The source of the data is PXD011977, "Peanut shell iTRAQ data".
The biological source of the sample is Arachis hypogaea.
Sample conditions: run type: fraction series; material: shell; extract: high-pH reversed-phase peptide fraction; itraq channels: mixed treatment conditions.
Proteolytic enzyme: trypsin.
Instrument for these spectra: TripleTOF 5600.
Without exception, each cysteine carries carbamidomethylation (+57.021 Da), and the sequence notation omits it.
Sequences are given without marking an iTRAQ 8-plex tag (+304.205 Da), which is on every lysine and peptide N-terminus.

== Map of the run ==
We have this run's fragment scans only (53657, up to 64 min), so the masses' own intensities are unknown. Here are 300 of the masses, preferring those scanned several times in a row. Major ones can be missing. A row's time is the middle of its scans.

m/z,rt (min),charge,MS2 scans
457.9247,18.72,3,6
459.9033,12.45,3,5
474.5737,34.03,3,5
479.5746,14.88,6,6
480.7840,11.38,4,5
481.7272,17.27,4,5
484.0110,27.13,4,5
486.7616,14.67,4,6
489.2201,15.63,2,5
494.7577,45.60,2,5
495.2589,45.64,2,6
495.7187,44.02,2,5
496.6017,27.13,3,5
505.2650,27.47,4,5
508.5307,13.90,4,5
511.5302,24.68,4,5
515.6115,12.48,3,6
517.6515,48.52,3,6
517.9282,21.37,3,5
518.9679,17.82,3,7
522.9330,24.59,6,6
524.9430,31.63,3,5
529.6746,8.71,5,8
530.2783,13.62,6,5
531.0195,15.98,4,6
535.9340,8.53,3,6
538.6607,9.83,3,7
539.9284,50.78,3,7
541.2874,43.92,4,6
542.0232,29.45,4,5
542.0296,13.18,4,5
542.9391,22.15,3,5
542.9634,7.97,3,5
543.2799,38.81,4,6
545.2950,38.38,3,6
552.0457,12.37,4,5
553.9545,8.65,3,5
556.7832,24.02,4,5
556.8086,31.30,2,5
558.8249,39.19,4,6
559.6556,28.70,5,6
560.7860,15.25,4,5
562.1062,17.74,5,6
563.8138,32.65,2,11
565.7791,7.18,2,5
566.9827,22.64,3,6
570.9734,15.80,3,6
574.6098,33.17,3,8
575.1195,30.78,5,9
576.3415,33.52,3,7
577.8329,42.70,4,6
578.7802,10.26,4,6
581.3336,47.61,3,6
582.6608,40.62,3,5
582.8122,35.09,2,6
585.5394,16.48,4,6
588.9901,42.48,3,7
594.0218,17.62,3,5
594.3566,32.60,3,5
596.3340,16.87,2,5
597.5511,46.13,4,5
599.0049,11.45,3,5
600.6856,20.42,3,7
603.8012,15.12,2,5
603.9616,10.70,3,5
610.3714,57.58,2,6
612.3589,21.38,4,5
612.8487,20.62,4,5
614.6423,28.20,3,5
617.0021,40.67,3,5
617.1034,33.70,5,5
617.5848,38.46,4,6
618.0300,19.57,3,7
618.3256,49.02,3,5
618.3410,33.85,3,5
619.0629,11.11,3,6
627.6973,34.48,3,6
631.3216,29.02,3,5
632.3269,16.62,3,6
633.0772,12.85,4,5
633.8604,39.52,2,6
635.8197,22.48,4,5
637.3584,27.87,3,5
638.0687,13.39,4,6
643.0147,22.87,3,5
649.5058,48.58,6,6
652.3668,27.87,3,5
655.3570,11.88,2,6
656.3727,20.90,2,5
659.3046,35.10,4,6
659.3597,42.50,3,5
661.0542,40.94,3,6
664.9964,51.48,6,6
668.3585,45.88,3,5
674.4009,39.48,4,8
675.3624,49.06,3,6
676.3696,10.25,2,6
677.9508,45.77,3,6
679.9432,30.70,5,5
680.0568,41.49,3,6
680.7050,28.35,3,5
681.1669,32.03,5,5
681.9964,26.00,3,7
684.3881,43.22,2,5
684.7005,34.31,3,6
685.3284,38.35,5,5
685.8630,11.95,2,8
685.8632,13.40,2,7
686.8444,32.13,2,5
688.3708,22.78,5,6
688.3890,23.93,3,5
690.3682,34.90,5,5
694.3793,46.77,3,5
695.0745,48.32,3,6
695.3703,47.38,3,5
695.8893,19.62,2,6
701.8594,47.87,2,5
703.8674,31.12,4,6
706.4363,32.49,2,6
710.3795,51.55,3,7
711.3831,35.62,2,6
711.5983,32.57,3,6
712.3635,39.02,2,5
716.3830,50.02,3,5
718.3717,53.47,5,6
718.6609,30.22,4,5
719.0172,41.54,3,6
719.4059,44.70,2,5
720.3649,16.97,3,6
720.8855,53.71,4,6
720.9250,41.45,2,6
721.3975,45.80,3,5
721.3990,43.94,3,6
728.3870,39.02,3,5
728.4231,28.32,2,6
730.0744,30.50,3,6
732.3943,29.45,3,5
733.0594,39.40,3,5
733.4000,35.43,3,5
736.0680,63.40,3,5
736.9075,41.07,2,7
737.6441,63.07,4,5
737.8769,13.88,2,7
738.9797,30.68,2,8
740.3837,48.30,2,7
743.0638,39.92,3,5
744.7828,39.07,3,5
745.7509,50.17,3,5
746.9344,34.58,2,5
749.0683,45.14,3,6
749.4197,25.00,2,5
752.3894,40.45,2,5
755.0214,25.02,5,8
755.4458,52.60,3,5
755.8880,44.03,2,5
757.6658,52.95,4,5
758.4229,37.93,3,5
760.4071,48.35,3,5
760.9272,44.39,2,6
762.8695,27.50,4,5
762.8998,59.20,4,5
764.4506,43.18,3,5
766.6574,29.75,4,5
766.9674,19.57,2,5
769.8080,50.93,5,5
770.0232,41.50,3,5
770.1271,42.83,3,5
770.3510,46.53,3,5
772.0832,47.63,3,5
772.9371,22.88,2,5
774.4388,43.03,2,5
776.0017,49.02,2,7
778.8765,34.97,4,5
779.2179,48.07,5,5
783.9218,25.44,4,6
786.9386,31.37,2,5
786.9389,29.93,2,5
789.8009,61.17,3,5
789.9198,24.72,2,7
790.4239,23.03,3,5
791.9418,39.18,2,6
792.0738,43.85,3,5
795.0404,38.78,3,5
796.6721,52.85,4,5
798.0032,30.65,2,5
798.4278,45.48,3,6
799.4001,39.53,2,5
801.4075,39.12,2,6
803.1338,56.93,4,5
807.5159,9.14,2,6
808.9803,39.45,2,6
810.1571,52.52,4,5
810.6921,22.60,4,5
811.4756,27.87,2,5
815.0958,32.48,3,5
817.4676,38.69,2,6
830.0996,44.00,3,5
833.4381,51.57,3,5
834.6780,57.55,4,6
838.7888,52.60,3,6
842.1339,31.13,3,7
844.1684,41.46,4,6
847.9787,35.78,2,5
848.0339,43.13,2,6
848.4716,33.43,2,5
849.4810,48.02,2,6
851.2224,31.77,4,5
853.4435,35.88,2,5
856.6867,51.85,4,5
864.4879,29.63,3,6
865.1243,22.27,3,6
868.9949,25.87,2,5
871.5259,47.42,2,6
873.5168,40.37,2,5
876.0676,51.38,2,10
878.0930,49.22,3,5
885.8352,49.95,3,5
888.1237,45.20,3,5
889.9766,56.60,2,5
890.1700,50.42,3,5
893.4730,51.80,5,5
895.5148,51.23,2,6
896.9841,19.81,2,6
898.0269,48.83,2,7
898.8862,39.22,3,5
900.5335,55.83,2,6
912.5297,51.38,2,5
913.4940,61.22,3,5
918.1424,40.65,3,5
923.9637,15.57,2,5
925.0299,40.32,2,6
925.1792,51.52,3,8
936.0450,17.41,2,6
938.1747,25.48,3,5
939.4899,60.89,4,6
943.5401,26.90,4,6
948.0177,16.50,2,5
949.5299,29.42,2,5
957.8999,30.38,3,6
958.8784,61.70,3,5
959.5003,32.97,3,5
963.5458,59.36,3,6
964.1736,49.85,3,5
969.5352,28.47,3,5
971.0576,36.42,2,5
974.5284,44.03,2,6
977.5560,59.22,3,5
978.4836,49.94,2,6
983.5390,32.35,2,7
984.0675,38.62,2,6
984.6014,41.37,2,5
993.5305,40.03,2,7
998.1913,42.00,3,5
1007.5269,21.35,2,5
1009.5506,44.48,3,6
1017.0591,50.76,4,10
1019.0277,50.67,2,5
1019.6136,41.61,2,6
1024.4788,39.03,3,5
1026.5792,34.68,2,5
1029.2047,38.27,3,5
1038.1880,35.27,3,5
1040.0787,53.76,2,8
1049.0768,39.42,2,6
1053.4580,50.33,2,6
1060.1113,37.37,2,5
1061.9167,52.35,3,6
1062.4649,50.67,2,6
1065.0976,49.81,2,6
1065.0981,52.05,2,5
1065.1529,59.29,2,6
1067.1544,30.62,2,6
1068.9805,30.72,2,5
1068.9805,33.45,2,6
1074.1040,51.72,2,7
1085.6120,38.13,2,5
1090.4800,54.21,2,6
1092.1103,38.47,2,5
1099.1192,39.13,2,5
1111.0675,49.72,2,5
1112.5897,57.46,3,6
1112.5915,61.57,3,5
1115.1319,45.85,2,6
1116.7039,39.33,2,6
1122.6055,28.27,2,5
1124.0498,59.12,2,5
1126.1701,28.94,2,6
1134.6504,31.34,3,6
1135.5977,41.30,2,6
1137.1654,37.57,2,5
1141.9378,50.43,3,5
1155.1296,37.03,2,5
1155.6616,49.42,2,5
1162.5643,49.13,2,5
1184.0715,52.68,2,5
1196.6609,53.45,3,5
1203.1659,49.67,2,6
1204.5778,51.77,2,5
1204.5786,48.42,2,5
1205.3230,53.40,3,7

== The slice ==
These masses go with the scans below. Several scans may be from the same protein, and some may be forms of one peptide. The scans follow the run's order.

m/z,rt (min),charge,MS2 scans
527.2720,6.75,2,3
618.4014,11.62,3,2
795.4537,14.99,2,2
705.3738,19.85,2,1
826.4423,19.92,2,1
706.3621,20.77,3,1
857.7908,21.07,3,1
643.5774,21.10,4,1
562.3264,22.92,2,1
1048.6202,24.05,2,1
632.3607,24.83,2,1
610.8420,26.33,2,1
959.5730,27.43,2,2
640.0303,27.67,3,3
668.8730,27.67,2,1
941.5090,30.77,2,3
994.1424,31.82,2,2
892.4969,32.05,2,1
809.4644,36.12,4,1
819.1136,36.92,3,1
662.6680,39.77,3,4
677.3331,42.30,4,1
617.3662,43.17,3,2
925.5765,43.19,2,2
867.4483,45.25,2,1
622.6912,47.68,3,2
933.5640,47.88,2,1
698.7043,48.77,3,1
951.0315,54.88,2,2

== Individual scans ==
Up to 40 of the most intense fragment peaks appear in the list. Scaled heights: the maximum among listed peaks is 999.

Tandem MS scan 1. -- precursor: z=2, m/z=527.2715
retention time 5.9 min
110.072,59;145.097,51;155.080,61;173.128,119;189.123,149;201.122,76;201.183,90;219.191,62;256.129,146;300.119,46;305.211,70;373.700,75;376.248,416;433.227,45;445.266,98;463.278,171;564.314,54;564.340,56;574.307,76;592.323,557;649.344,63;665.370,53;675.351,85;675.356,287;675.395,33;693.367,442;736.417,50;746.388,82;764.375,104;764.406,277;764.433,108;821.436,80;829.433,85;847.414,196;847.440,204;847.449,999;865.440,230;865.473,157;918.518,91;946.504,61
Suggested sequence: unassigned

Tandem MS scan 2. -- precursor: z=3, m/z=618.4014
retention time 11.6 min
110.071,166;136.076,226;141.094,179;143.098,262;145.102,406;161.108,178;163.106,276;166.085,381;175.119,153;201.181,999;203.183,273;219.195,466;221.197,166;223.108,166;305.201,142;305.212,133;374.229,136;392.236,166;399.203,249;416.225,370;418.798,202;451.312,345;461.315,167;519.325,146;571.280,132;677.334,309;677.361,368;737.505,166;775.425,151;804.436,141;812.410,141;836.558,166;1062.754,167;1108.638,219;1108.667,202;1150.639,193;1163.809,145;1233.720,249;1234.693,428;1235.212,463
Suggested sequence: KVIITAPAK
Reliability: good
From: Glyceraldehyde-3-phosphate dehydrogenase (Ahy_A07g034900, A0A445CD15)
Fragment ions: 451.31 y1 | 418.80 b2²⁺ | 1062.75 b4 | 737.51 b1 | 1163.81 b5 | 305.21 tag ion

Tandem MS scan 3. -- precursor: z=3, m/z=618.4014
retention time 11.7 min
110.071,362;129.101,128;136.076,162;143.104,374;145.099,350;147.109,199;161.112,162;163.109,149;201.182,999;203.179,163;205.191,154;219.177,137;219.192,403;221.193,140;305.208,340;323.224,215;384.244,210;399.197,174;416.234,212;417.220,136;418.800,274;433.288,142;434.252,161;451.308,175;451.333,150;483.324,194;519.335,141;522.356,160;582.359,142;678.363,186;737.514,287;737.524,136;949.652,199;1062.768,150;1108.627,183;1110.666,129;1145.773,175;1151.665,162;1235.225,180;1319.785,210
The same precursor as scan 2 and at about the same time. The peaks in common include that scan's b1, b2²⁺ and b4.
Suggested sequence: KVIITAPAK
Reliability: good
From: Glyceraldehyde-3-phosphate dehydrogenase (Ahy_A07g034900, A0A445CD15)
Fragment ions: 737.51 b1 | 418.80 b2²⁺ | 949.65 b3 | 1145.77 b5-H2O | 522.36 y2 | 1062.77 b4

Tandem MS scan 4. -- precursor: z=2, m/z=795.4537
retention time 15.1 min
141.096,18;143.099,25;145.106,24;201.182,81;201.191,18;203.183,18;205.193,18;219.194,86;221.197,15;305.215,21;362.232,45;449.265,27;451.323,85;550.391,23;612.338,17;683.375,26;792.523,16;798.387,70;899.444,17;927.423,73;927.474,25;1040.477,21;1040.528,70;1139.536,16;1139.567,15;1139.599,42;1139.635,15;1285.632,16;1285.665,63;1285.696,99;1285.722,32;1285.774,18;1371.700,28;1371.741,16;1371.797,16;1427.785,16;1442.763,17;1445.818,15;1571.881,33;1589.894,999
Suggested sequence: GSYADELVK
Reliability: firm
From: Fructose-bisphosphate aldolase (Ahy_A03g016352, A0A445E365)
Fragment ions: 451.32 y1 | 798.39 b5 | 1040.53 b7 | 362.23 b1 | 1139.60 b8 | 449.27 b2 | 683.38 b4 | 550.39 y2 | 305.22 tag ion | 612.34 b3 | 792.52 y4

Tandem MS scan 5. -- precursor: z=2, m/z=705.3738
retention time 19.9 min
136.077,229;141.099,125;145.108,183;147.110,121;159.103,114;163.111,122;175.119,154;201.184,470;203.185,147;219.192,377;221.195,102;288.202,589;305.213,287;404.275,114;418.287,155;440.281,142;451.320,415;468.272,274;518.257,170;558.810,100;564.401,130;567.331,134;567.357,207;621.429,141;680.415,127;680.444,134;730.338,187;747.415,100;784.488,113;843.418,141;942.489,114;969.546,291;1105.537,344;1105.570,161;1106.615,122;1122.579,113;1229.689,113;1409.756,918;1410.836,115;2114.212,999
Suggested sequence: YVLPDDDLR
Reliability: firm
From: Acetylornithine deacetylase (Ahy_B05g079769, A0A444ZAW8)
Fragment ions: 1409.76 precursor | 288.20 y2 | 305.21 tag ion | 468.27 b1 | 136.08 imm. Y | 730.34 y6 | 518.26 y4 | 175.12 y1 | 440.28 a1 | 843.42 y7 | 942.49 y8 | 1122.58 b7

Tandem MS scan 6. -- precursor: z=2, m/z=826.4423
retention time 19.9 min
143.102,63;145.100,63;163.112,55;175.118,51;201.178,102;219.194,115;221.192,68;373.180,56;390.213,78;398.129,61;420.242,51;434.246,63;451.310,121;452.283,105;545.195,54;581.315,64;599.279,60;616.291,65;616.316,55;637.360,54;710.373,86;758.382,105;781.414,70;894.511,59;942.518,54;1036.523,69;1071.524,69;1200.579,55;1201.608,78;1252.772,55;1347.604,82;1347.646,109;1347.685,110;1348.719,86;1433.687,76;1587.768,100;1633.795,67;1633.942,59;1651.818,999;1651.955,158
Suggested sequence: FEEAIAAPESQR
Reliability: firm
From: Serine/threonine-protein phosphatase 5 (Ahy_B01g051504, A0A445AM10)
Fragment ions: 758.38 y7 | 452.28 b1 | 710.37 b3 | 390.21 y3 | 781.41 b4 | 1071.52 y10 | 581.32 b2 | 599.28 y5-NH3 | 373.18 y3-NH3 | 616.32 y5 | 1200.58 y11 | 942.52 y9 | 175.12 y1

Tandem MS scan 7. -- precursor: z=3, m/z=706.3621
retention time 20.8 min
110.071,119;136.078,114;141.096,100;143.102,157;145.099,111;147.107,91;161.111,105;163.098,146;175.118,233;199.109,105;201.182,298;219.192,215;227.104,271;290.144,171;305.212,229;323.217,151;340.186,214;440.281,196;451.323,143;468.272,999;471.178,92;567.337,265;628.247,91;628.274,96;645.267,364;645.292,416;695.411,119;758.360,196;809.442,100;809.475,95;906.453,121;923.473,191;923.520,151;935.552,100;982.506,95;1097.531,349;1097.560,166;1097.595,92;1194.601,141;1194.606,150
Suggested sequence: YVQNNPPELIPEEDR
Reliability: firm
From: Acetylornithine deacetylase (Ahy_B05g079769, A0A444ZAW8)
Fragment ions: 468.27 b1 | 645.29 y5 | 567.34 b2 | 175.12 y1 | 305.21 tag ion | 340.19 int PEL | 440.28 a1 | 758.36 y6 | 923.47 b5 | 290.14 y2 | 1097.56 y9 | 1194.60 y10 | 906.45 b5-NH3 | 695.41 b3 | 136.08 imm. Y | 809.44 b4 | 628.25 y5-NH3

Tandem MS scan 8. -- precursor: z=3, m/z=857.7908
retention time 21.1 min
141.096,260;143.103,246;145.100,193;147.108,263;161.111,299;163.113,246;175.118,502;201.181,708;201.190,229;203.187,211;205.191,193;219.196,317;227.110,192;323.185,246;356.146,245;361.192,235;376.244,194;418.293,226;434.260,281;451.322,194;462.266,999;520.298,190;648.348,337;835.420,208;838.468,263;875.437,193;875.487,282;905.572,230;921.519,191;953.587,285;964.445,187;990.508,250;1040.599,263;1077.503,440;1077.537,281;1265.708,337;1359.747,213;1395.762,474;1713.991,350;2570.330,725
Suggested sequence: KSESPEEVSDNLADSLSR
Reliability: good
From: Uncharacterized protein (Ahy_A01g001768, A0A445EPD7)
Fragment ions: 462.27 y4 | 175.12 y1 | 1395.76 b7 | 1077.50 y10 | 953.59 b3 | 356.15 int PEE

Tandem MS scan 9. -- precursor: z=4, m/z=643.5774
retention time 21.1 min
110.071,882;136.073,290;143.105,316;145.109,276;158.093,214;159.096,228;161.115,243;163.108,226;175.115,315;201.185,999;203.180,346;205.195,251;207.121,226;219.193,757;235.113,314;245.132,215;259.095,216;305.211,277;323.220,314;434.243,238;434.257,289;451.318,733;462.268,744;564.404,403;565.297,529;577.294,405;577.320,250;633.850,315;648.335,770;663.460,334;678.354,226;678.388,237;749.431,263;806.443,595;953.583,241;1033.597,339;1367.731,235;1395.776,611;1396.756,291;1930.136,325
The same neutral mass as scan 8, at another charge and at about the same time. Shared peaks include scan 8's b3, b7 and y4.
Suggested sequence: KSESPEEVSDNLADSLSR
Reliability: good
From: Uncharacterized protein (Ahy_A01g001768, A0A445EPD7)
Fragment ions: 648.34 y6 | 462.27 y4 | 1395.78 b7 | 577.29 y5 | 633.85 b6²⁺ | 305.21 tag ion | 953.58 b3 | 158.09 y1-NH3

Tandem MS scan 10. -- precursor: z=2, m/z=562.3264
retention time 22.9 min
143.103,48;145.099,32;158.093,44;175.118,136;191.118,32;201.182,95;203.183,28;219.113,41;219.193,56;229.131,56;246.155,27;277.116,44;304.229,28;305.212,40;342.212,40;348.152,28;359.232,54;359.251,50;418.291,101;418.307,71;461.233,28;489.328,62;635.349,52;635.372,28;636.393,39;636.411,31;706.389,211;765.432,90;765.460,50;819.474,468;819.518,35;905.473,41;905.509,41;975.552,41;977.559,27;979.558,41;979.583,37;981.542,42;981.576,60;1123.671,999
Suggested sequence: IAM(ox)ELAR
Reliability: speculative
Next best: LAM(ox)ELAR [speculative]
From: Clp R domain-containing protein (Ahy_A02g005676, A0A445E7K1), if the peptide is right
Fragment ions, taking the likeliest candidate: 175.12 y1 | 418.29 b1 | 489.33 b2 | 229.13 y2-NH3 | 158.09 y1-NH3 | 342.21 y3-NH3 | 305.21 tag ion | 246.16 y2

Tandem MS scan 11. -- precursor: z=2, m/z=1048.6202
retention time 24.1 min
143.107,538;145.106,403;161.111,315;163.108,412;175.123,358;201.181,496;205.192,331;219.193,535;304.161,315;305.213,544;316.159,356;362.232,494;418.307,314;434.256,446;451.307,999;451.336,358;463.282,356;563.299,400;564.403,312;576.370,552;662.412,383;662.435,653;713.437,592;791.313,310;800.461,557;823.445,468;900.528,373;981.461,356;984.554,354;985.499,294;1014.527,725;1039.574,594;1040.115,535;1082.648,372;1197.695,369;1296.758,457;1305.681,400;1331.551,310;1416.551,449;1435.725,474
Suggested sequence: GTLHSVDQYLNIK
Reliability: firm
From: Sm domain-containing protein (Ahy_B06g080070, A0A444YH01)
Fragment ions: 713.44 b4 | 800.46 b5 | 576.37 b3 | 305.21 tag ion | 362.23 b1 | 823.45 b12²⁺ | 1296.76 y8 | 563.30 b8-NH3²⁺ | 1305.68 b9 | 1082.65 y6 | 1197.70 y7 | 463.28 b2 | 564.40 y2

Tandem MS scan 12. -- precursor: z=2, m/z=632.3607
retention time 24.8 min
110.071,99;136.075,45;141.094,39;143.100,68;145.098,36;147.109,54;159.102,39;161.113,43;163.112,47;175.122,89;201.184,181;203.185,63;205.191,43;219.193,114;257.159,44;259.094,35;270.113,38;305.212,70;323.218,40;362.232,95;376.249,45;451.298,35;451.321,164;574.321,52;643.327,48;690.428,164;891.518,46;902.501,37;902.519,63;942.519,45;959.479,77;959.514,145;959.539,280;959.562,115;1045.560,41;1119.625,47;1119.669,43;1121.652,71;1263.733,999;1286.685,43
Suggested sequence: GPDIFGVVR
Reliability: good
From: Superoxide dismutase copper chaperone (Ahy_A01g002728, A0A445ER89)
Fragment ions: 1263.73 precursor | 690.43 y6 | 362.23 b1 | 175.12 y1 | 305.21 tag ion | 574.32 b3 | 257.16 y2-NH3 | 902.50 y8

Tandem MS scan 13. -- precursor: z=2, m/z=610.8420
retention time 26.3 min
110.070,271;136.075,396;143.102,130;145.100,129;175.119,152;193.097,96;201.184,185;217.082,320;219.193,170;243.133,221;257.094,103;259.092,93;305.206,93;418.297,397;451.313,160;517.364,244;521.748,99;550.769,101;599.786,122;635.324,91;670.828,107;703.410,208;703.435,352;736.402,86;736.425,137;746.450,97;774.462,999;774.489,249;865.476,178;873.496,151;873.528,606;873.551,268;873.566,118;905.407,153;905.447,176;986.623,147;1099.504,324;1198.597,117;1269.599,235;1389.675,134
Suggested sequence: IVEGAVLES
Reliability: fair
From: Uncharacterized protein (Ahy_B06g079855, A0A444YGD3), if the peptide is right
Fragment ions: 774.46 b5 | 873.53 b6 | 418.30 b1 | 703.44 b4 | 217.08 y2-H2O | 517.36 b2 | 986.62 b7

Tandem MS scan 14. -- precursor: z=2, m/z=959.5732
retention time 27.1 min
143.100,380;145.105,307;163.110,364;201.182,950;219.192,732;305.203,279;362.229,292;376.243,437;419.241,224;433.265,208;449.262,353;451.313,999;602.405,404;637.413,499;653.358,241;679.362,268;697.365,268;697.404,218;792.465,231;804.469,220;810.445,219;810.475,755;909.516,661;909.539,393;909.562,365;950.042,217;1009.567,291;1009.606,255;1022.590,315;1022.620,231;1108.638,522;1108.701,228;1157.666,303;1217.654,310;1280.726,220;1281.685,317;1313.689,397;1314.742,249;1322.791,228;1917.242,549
Suggested sequence: GSFTIVLSGDSVK
Reliability: firm
From: Probable 6-phosphogluconolactonase (Ahy_A08g037935, A0A445BSF3)
Fragment ions: 451.31 y1 | 810.48 b5 | 1108.64 y8 | 637.41 y3 | 909.54 b6 | 449.26 b2 | 1281.69 b10 | 362.23 b1 | 1009.57 y7 | 679.36 b4-H2O | 697.37 b4 | 1022.62 b7 | 792.47 b5-H2O | 1322.79 y10

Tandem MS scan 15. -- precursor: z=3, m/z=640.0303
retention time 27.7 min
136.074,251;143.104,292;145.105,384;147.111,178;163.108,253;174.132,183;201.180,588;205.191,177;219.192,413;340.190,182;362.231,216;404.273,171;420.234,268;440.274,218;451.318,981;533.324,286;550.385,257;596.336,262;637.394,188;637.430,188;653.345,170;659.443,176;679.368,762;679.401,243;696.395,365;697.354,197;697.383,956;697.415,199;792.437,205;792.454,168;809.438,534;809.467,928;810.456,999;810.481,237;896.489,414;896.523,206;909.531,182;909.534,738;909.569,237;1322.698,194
The same neutral mass as scan 14, in a different charge state. Shared peaks include scan 14's b1, b5, b6 and y1.
Suggested sequence: GSFTIVLSGDSVK
Reliability: firm
From: Probable 6-phosphogluconolactonase (Ahy_A08g037935, A0A445BSF3)
Fragment ions: 810.46 b5 | 451.32 y1 | 697.38 b4 | 809.47 y5 | 679.37 b4-H2O | 909.53 b6 | 896.49 y6 | 596.34 b3 | 550.39 y2 | 362.23 b1 | 792.44 y5-NH3 | 637.43 y3 | 792.45 b5-H2O

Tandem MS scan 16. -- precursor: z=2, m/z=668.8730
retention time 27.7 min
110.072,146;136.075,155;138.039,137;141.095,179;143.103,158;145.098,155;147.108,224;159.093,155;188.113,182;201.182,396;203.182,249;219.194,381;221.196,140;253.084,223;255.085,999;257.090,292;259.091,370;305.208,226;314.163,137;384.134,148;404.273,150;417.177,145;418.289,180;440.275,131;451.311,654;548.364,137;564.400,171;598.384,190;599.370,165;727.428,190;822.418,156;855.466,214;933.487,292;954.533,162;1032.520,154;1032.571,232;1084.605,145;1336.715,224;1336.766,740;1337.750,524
Suggested sequence: VSEAMQVLR
Reliability: tentative
Next best: ARERGGTER via the M+1 peak [speculative]
From: Polyadenylate-binding protein (Ahy_B09g099273, A0A444XTB3), if the peptide is right
Fragment ions, taking the likeliest candidate: 933.49 y8 | 822.42 b5 | 1032.52 b7-NH3 | 404.27 b1

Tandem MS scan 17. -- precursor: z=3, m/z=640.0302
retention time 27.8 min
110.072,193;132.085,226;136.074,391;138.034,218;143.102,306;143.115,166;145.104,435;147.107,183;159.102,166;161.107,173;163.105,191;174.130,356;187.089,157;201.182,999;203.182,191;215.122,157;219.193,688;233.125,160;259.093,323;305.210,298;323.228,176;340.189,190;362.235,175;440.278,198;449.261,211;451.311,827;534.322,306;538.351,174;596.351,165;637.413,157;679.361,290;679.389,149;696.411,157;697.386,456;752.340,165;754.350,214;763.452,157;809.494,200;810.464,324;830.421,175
Same precursor as scan 15 and at about the same time. The peaks in common include scan 15's b1, b4, b5 and y1.
Suggested sequence: GSFTIVLSGDSVK
Reliability: firm
From: Probable 6-phosphogluconolactonase (Ahy_A08g037935, A0A445BSF3)
Fragment ions: 451.31 y1 | 697.39 b4 | 810.46 b5 | 305.21 tag ion | 679.36 b4-H2O | 449.26 b2 | 362.24 b1 | 637.41 y3

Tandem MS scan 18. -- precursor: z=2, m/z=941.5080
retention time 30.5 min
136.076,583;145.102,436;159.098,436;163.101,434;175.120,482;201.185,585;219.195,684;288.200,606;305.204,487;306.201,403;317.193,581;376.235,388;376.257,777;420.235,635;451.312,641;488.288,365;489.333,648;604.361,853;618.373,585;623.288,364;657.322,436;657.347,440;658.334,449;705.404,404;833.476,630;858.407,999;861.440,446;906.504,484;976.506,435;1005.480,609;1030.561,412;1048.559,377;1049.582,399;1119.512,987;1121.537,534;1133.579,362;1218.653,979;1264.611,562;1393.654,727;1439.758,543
Suggested sequence: AIENEDYALAAELR
Reliability: firm
From: Hemimethylated DNA-binding domain-containing protein (Ahy_B02g059895, A0A445AHK4)
Fragment ions: 376.26 b1 | 1393.65 y12 | 489.33 b2 | 288.20 y2 | 618.37 b3 | 136.08 imm. Y | 1264.61 y11 | 1121.54 b7-H2O | 906.50 y8 | 175.12 y1 | 976.51 b6 | 488.29 y4
Apparently also in the isolation window: DLATQQSLGYGYVNFSNPQDAAR/3 at m/z 940.48, with 317.19 y3 | 604.36 b3 | 705.40 b4 | 858.41 y8 | 1005.48 y9 | 1048.56 b7 | 1119.51 y10

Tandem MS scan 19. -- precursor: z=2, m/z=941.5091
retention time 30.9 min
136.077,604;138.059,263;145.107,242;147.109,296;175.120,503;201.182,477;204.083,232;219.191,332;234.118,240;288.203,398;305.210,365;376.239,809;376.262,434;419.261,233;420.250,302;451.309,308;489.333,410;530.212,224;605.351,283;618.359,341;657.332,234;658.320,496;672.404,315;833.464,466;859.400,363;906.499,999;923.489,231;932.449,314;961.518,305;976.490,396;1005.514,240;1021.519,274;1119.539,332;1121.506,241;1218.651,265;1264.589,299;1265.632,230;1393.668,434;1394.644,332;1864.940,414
The same precursor as scan 18 and at about the same time. Shared peaks include that scan's b2, b6, y1, y2, y8 and y12.
Suggested sequence: AIENEDYALAAELR
Reliability: good
From: Hemimethylated DNA-binding domain-containing protein (Ahy_B02g059895, A0A445AHK4)
Fragment ions: 906.50 y8 | 136.08 imm. Y | 175.12 y1 | 1393.67 y12 | 489.33 b2 | 288.20 y2 | 976.49 b6 | 672.40 y6 | 1021.52 y9

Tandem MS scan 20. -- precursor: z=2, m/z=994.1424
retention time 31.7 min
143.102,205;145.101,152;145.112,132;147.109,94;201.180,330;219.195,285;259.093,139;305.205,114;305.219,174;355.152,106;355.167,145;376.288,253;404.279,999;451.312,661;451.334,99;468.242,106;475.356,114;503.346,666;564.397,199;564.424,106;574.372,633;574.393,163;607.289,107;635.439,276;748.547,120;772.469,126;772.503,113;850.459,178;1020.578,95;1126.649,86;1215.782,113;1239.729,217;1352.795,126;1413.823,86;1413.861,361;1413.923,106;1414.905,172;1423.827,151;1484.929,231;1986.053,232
Suggested sequence: VVAPTPEQIIAIK
Reliability: firm
From: U2A'/phosphoprotein 32 family A C-terminal domain-containing protein (Ahy_A04g019610, A0A445DG83)
Fragment ions: 404.28 b1 | 503.35 b2 | 451.31 y1 | 1413.86 y10 | 635.44 y3 | 376.29 a1 | 1239.73 b9 | 564.40 y2 | 574.39 b3 | 1423.83 b11 | 1352.80 b10 | 475.36 a2 | 1215.78 y8 | 468.24 int PEQI | 1126.65 b8

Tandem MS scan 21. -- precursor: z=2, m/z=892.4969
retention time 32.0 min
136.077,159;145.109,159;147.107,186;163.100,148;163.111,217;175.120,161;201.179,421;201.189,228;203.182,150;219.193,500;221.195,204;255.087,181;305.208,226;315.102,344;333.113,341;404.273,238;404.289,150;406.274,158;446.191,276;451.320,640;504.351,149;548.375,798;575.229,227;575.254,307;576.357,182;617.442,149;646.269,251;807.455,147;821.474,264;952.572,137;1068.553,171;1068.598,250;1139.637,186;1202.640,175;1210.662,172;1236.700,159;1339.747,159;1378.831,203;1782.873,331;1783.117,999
Suggested sequence: TVAAMDMLVPK
Reliability: good
From: asparagine--tRNA ligase (Ahy_A01g002875, A0A445ES10)
Fragment ions: 548.38 y2 | 451.32 y1 | 576.36 b3

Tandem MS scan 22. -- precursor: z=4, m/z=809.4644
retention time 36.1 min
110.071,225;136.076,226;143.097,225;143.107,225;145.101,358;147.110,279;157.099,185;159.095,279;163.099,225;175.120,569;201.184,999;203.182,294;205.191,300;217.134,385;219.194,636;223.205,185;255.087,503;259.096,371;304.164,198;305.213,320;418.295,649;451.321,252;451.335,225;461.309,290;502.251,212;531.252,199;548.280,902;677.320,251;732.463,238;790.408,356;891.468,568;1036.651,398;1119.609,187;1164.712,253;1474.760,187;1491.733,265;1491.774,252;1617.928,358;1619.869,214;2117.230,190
Suggested sequence: LKADQFKPFEQVTLEPFER
Reliability: firm
From: Mediator of RNA polymerase II transcription subunit 36a (Ahy_A03g016818, A0A445E4F1)
Fragment ions: 548.28 y4 | 418.30 b1 | 175.12 y1 | 891.47 y7 | 1036.65 b4 | 790.41 y6 | 305.21 tag ion | 1491.73 y12 | 1164.71 b5 | 677.32 y5 | 531.25 y4-NH3 | 304.16 y2 | 2117.23 b10

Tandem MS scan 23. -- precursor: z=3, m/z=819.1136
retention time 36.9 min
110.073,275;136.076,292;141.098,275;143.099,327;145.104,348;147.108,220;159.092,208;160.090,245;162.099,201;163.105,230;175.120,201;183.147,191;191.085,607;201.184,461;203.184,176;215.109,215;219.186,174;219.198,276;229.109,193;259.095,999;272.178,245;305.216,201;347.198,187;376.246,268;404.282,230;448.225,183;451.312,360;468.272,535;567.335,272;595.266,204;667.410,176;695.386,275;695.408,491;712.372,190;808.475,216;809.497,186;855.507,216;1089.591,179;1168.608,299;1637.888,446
Suggested sequence: YVQLPPEGVDVELLHDATR
Reliability: good
From: Sm domain-containing protein (Ahy_B06g080070, A0A444YH01)
Fragment ions: 468.27 b1 | 695.41 b3 | 1168.61 y10 | 136.08 imm. Y | 110.07 imm. H | 567.34 b2 | 808.48 b4 | 595.27 int PPEGVD | 175.12 y1 | 712.37 y6 | 347.20 y3 | 667.41 a3

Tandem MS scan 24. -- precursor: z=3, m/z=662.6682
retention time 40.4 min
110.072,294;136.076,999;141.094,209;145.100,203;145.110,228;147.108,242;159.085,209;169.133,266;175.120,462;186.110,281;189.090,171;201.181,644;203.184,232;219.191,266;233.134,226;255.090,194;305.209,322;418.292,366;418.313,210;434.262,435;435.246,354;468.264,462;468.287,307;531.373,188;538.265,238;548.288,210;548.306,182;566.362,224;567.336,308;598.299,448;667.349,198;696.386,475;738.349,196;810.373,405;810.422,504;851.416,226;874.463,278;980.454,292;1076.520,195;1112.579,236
Suggested sequence: ENFDPVEIAEAYER
Reliability: fair
Fragment ions: 136.08 imm. Y | 175.12 y1 | 434.26 b1 | 980.45 y8 | 538.27 y4 | 851.42 y7 | 738.35 y6 | 548.31 b2

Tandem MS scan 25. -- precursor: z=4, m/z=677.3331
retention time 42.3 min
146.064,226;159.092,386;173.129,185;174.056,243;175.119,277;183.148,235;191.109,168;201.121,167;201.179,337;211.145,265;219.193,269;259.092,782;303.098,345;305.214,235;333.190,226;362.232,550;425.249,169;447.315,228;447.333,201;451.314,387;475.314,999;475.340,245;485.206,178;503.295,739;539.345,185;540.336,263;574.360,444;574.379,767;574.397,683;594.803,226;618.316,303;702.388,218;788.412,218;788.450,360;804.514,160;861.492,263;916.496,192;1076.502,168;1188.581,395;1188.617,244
Suggested sequence: GLVPLAGSNDESWCQGLDGLASR
Reliability: good
From: Fructose-bisphosphate aldolase (Ahy_A03g016352, A0A445E365)
Fragment ions: 475.31 b2 | 574.38 b3 | 503.30 y5 | 362.23 b1 | 159.09 imm. W | 618.32 y6 | 175.12 y1 | 447.32 a2 | 333.19 y3 | 788.41 y8 | 916.50 y9 | 1076.50 y10

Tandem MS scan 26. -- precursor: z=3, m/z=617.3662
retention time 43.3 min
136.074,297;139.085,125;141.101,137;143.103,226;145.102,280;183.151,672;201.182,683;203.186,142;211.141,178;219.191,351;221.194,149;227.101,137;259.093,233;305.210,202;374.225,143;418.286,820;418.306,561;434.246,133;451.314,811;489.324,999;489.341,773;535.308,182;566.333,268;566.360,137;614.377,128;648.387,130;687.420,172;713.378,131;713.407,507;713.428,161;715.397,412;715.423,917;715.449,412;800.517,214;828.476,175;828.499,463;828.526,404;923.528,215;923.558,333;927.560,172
Suggested sequence: LAPELVPIFDK
Reliability: firm
From: Uncharacterized protein (Ahy_A04g017521, A0A445DB76)
Fragment ions: 715.42 b4 | 451.31 y1 | 489.34 b2 | 713.41 y3 | 828.53 b5 | 923.56 y5 | 800.52 a5 | 305.21 tag ion

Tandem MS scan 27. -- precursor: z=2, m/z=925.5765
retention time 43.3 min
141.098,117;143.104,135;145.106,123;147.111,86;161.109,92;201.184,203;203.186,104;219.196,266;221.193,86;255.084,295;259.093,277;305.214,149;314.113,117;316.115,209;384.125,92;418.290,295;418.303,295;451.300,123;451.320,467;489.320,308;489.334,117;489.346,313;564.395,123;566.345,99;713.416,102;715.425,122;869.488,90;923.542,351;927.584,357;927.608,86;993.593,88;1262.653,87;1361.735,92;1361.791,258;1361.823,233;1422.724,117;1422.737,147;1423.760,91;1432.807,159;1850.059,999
Same neutral mass as scan 26, in a different charge state and at about the same time. The peaks in common include that scan's b2, b4, y1, y3 and y5.
Suggested sequence: LAPELVPIFDK
Reliability: firm
From: Uncharacterized protein (Ahy_A04g017521, A0A445DB76)
Fragment ions: 451.32 y1 | 927.58 b6 | 923.54 y5 | 418.30 b1 | 1361.79 y9 | 305.21 tag ion | 715.43 b4 | 489.33 b2 | 713.42 y3 | 566.35 y2

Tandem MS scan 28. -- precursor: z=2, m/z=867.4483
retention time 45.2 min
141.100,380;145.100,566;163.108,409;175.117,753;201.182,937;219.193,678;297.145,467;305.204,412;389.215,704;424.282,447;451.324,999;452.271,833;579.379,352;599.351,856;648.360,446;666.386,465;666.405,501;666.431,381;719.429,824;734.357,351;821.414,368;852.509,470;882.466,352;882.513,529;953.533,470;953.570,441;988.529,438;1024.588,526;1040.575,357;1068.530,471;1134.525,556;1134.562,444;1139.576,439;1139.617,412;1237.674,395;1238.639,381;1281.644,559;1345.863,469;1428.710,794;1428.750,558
Suggested sequence: M(ox)ASQGSVSSQK
Reliability: tentative
Next best: FFPSEFGLDVDR via the M+1 peak [speculative]
From: GRF-type domain-containing protein (Ahy_B01g055026, A0A445AUZ8), if the peptide is right
Fragment ions, taking the likeliest candidate: 451.32 y1 | 666.41 y3 | 1068.53 b8 | 852.51 y5 | 579.38 y2

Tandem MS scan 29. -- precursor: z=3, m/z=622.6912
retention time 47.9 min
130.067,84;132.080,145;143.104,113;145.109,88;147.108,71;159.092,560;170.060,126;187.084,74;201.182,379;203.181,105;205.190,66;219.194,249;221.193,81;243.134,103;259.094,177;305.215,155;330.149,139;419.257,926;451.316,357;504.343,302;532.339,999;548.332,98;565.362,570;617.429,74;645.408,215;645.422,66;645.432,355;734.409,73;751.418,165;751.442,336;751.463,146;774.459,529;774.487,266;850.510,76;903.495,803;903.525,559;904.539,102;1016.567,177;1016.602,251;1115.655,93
Suggested sequence: NILEEIVWNK
Reliability: firm
From: indole-3-glycerol-phosphate synthase (Ahy_B02g061400, A0A445AKZ4)
Fragment ions: 532.34 b2 | 419.26 b1 | 903.50 b5 | 565.36 y2 | 159.09 imm. W | 774.46 b4 | 451.32 y1 | 751.44 y3 | 504.34 a2 | 1016.60 b6 | 259.09 int EE | 305.22 tag ion | 243.13 int LE | 548.33 y2-NH3 | 1115.66 b7 | 850.51 y4 | 617.43 a3 | 734.41 y3-NH3 | 645.42 b3

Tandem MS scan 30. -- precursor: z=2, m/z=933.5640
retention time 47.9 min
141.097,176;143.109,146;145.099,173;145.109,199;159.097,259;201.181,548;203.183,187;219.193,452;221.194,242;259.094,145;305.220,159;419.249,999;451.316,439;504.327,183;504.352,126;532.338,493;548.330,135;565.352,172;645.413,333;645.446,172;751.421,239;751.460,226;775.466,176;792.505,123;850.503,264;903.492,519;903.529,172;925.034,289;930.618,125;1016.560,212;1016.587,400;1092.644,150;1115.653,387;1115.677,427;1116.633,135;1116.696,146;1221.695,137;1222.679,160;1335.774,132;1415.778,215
Same neutral mass as scan 29, in a different charge state and at about the same time. The peaks in common include scan 29's b2, b3, b5, b6, b7, y1, y2 and y4.
Suggested sequence: NILEEIVWNK
Reliability: firm
From: indole-3-glycerol-phosphate synthase (Ahy_B02g061400, A0A445AKZ4)
Fragment ions: 419.25 b1 | 903.49 b5 | 532.34 b2 | 451.32 y1 | 1016.59 b6 | 1115.65 b7 | 645.41 b3 | 925.03 precursor-NH3²⁺ | 850.50 y4 | 751.42 y3 | 1415.78 b9 | 565.35 y2 | 1092.64 y6 | 1221.70 y7 | 548.33 y2-NH3 | 504.35 a2

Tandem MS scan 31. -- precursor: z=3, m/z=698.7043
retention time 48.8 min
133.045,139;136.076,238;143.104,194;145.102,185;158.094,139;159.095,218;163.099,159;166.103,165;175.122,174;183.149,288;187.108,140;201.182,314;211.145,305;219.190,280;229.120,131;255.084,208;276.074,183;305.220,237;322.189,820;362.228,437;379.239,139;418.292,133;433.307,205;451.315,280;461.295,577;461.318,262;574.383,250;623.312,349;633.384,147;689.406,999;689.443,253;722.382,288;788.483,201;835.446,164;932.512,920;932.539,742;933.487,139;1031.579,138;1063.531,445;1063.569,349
Suggested sequence: GVLDVCDVPLVSVDFR
Reliability: firm
From: Glyceraldehyde-3-phosphate dehydrogenase (Ahy_A07g034900, A0A445CD15)
Fragment ions: 689.41 b4 | 932.51 y8 | 322.19 y2 | 461.30 b2 | 1063.53 b7 | 362.23 b1 | 623.31 y5 | 211.15 int PL | 722.38 y6 | 183.15 int PL-CO | 574.38 b3 | 433.31 a2 | 788.48 b5 | 175.12 y1 | 835.45 y7 | 187.11 int VS | 158.09 y1-NH3 | 1031.58 y9

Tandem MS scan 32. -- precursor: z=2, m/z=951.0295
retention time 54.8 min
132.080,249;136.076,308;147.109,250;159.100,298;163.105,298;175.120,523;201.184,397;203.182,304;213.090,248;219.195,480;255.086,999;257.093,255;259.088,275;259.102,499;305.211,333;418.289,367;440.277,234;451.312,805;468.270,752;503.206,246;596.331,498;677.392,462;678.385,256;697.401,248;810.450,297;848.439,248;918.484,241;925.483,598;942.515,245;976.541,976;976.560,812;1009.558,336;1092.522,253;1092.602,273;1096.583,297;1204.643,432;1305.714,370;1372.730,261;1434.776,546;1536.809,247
Suggested sequence: YQTLN(deam)GIEFLLER
Reliability: firm
From: Protein RETICULATA-RELATED 3 (Ahy_B04g071573, A0A444ZL37)
Fragment ions: 976.54 y8 | 468.27 b1 | 925.48 b5 | 175.12 y1 | 596.33 b2 | 677.39 y5 | 1204.64 y10 | 1305.71 y11 | 305.21 tag ion | 136.08 imm. Y | 810.45 b4 | 942.52 precursor-NH3²⁺ | 440.28 a1

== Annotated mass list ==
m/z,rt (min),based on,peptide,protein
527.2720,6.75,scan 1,unknown,-
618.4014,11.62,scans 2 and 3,KVIITAPAK,Glyceraldehyde-3-phosphate dehydrogenase (A0A445CD15)
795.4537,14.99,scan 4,GSYADELVK,Fructose-bisphosphate aldolase (A0A445E365)
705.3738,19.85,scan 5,YVLPDDDLR,Acetylornithine deacetylase (A0A444ZAW8)
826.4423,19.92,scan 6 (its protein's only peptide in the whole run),FEEAIAAPESQR,Serine/threonine-protein phosphatase 5 (A0A445AM10) (rests on one peptide)
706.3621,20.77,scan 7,YVQNNPPELIPEEDR,Acetylornithine deacetylase (A0A444ZAW8)
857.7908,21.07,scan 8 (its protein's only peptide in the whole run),KSESPEEVSDNLADSLSR,Uncharacterized protein (A0A445EPD7) (rests on one peptide)
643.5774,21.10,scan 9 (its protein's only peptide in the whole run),KSESPEEVSDNLADSLSR,Uncharacterized protein (A0A445EPD7) (rests on one peptide)
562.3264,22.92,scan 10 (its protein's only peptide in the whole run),IAM(ox)ELAR (only a guess),"Clp R domain-containing protein (A0A445E7K1), if the peptide is right (rests on one peptide)"
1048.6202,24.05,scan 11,GTLHSVDQYLNIK,Sm domain-containing protein (A0A444YH01)
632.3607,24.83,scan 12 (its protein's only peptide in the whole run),GPDIFGVVR,Superoxide dismutase copper chaperone (A0A445ER89) (rests on one peptide)
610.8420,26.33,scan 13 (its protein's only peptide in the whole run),IVEGAVLES (uncertain),"Uncharacterized protein (A0A444YGD3), if the peptide is right (rests on one peptide)"
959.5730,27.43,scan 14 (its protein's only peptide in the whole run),GSFTIVLSGDSVK,Probable 6-phosphogluconolactonase (A0A445BSF3) (rests on one peptide)
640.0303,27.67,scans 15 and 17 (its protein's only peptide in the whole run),GSFTIVLSGDSVK,Probable 6-phosphogluconolactonase (A0A445BSF3) (rests on one peptide)
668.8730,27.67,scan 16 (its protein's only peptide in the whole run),VSEAMQVLR (uncertain),"Polyadenylate-binding protein (A0A444XTB3), if the peptide is right (rests on one peptide)"
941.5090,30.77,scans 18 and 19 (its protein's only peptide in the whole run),AIENEDYALAAELR,Hemimethylated DNA-binding domain-containing protein (A0A445AHK4) (rests on one peptide)
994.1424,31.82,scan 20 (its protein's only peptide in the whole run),VVAPTPEQIIAIK,U2A'/phosphoprotein 32 family A C-terminal domain-containing protein (A0A445DG83) (rests on one peptide)
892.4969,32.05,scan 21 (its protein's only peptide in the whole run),TVAAMDMLVPK,asparagine--tRNA ligase (A0A445ES10) (rests on one peptide)
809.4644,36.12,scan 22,LKADQFKPFEQVTLEPFER,Mediator of RNA polymerase II transcription subunit 36a (A0A445E4F1)
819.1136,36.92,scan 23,YVQLPPEGVDVELLHDATR,Sm domain-containing protein (A0A444YH01)
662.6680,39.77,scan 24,ENFDPVEIAEAYER (uncertain),-
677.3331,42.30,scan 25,GLVPLAGSNDESWCQGLDGLASR,Fructose-bisphosphate aldolase (A0A445E365)
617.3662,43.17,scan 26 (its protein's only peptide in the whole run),LAPELVPIFDK,Uncharacterized protein (A0A445DB76) (rests on one peptide)
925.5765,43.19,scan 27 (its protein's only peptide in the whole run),LAPELVPIFDK,Uncharacterized protein (A0A445DB76) (rests on one peptide)
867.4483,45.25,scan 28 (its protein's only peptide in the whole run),M(ox)ASQGSVSSQK (only a guess),"GRF-type domain-containing protein (A0A445AUZ8), if the peptide is right (rests on one peptide)"
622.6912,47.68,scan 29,NILEEIVWNK,indole-3-glycerol-phosphate synthase (A0A445AKZ4)
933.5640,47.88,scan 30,NILEEIVWNK,indole-3-glycerol-phosphate synthase (A0A445AKZ4)
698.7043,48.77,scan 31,GVLDVCDVPLVSVDFR,Glyceraldehyde-3-phosphate dehydrogenase (A0A445CD15)
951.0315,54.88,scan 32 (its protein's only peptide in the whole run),YQTLN(deam)GIEFLLER,Protein RETICULATA-RELATED 3 (A0A444ZL37) (rests on one peptide)

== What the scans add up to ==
- Scans 2, 3 and 31: 2 peptides of Glyceraldehyde-3-phosphate dehydrogenase (Ahy_A07g034900, A0A445CD15). These scans cover residues 202-210 and 359-374 of its 452 residues.
- Scans 4 and 25: 2 peptides of Fructose-bisphosphate aldolase (Ahy_A03g016352, A0A445E365). These scans cover residues 53-61 and 154-176 of its 402 residues.
- Scans 5 and 7: 2 peptides of Acetylornithine deacetylase (Ahy_B05g079769, A0A444ZAW8). These scans cover residues 29-43 and 329-337 of its 436 residues.
- Scans 11 and 23: 2 peptides of Sm domain-containing protein (Ahy_B06g080070, A0A444YH01). These scans cover residues 72-84 and 150-168 of its 174 residues.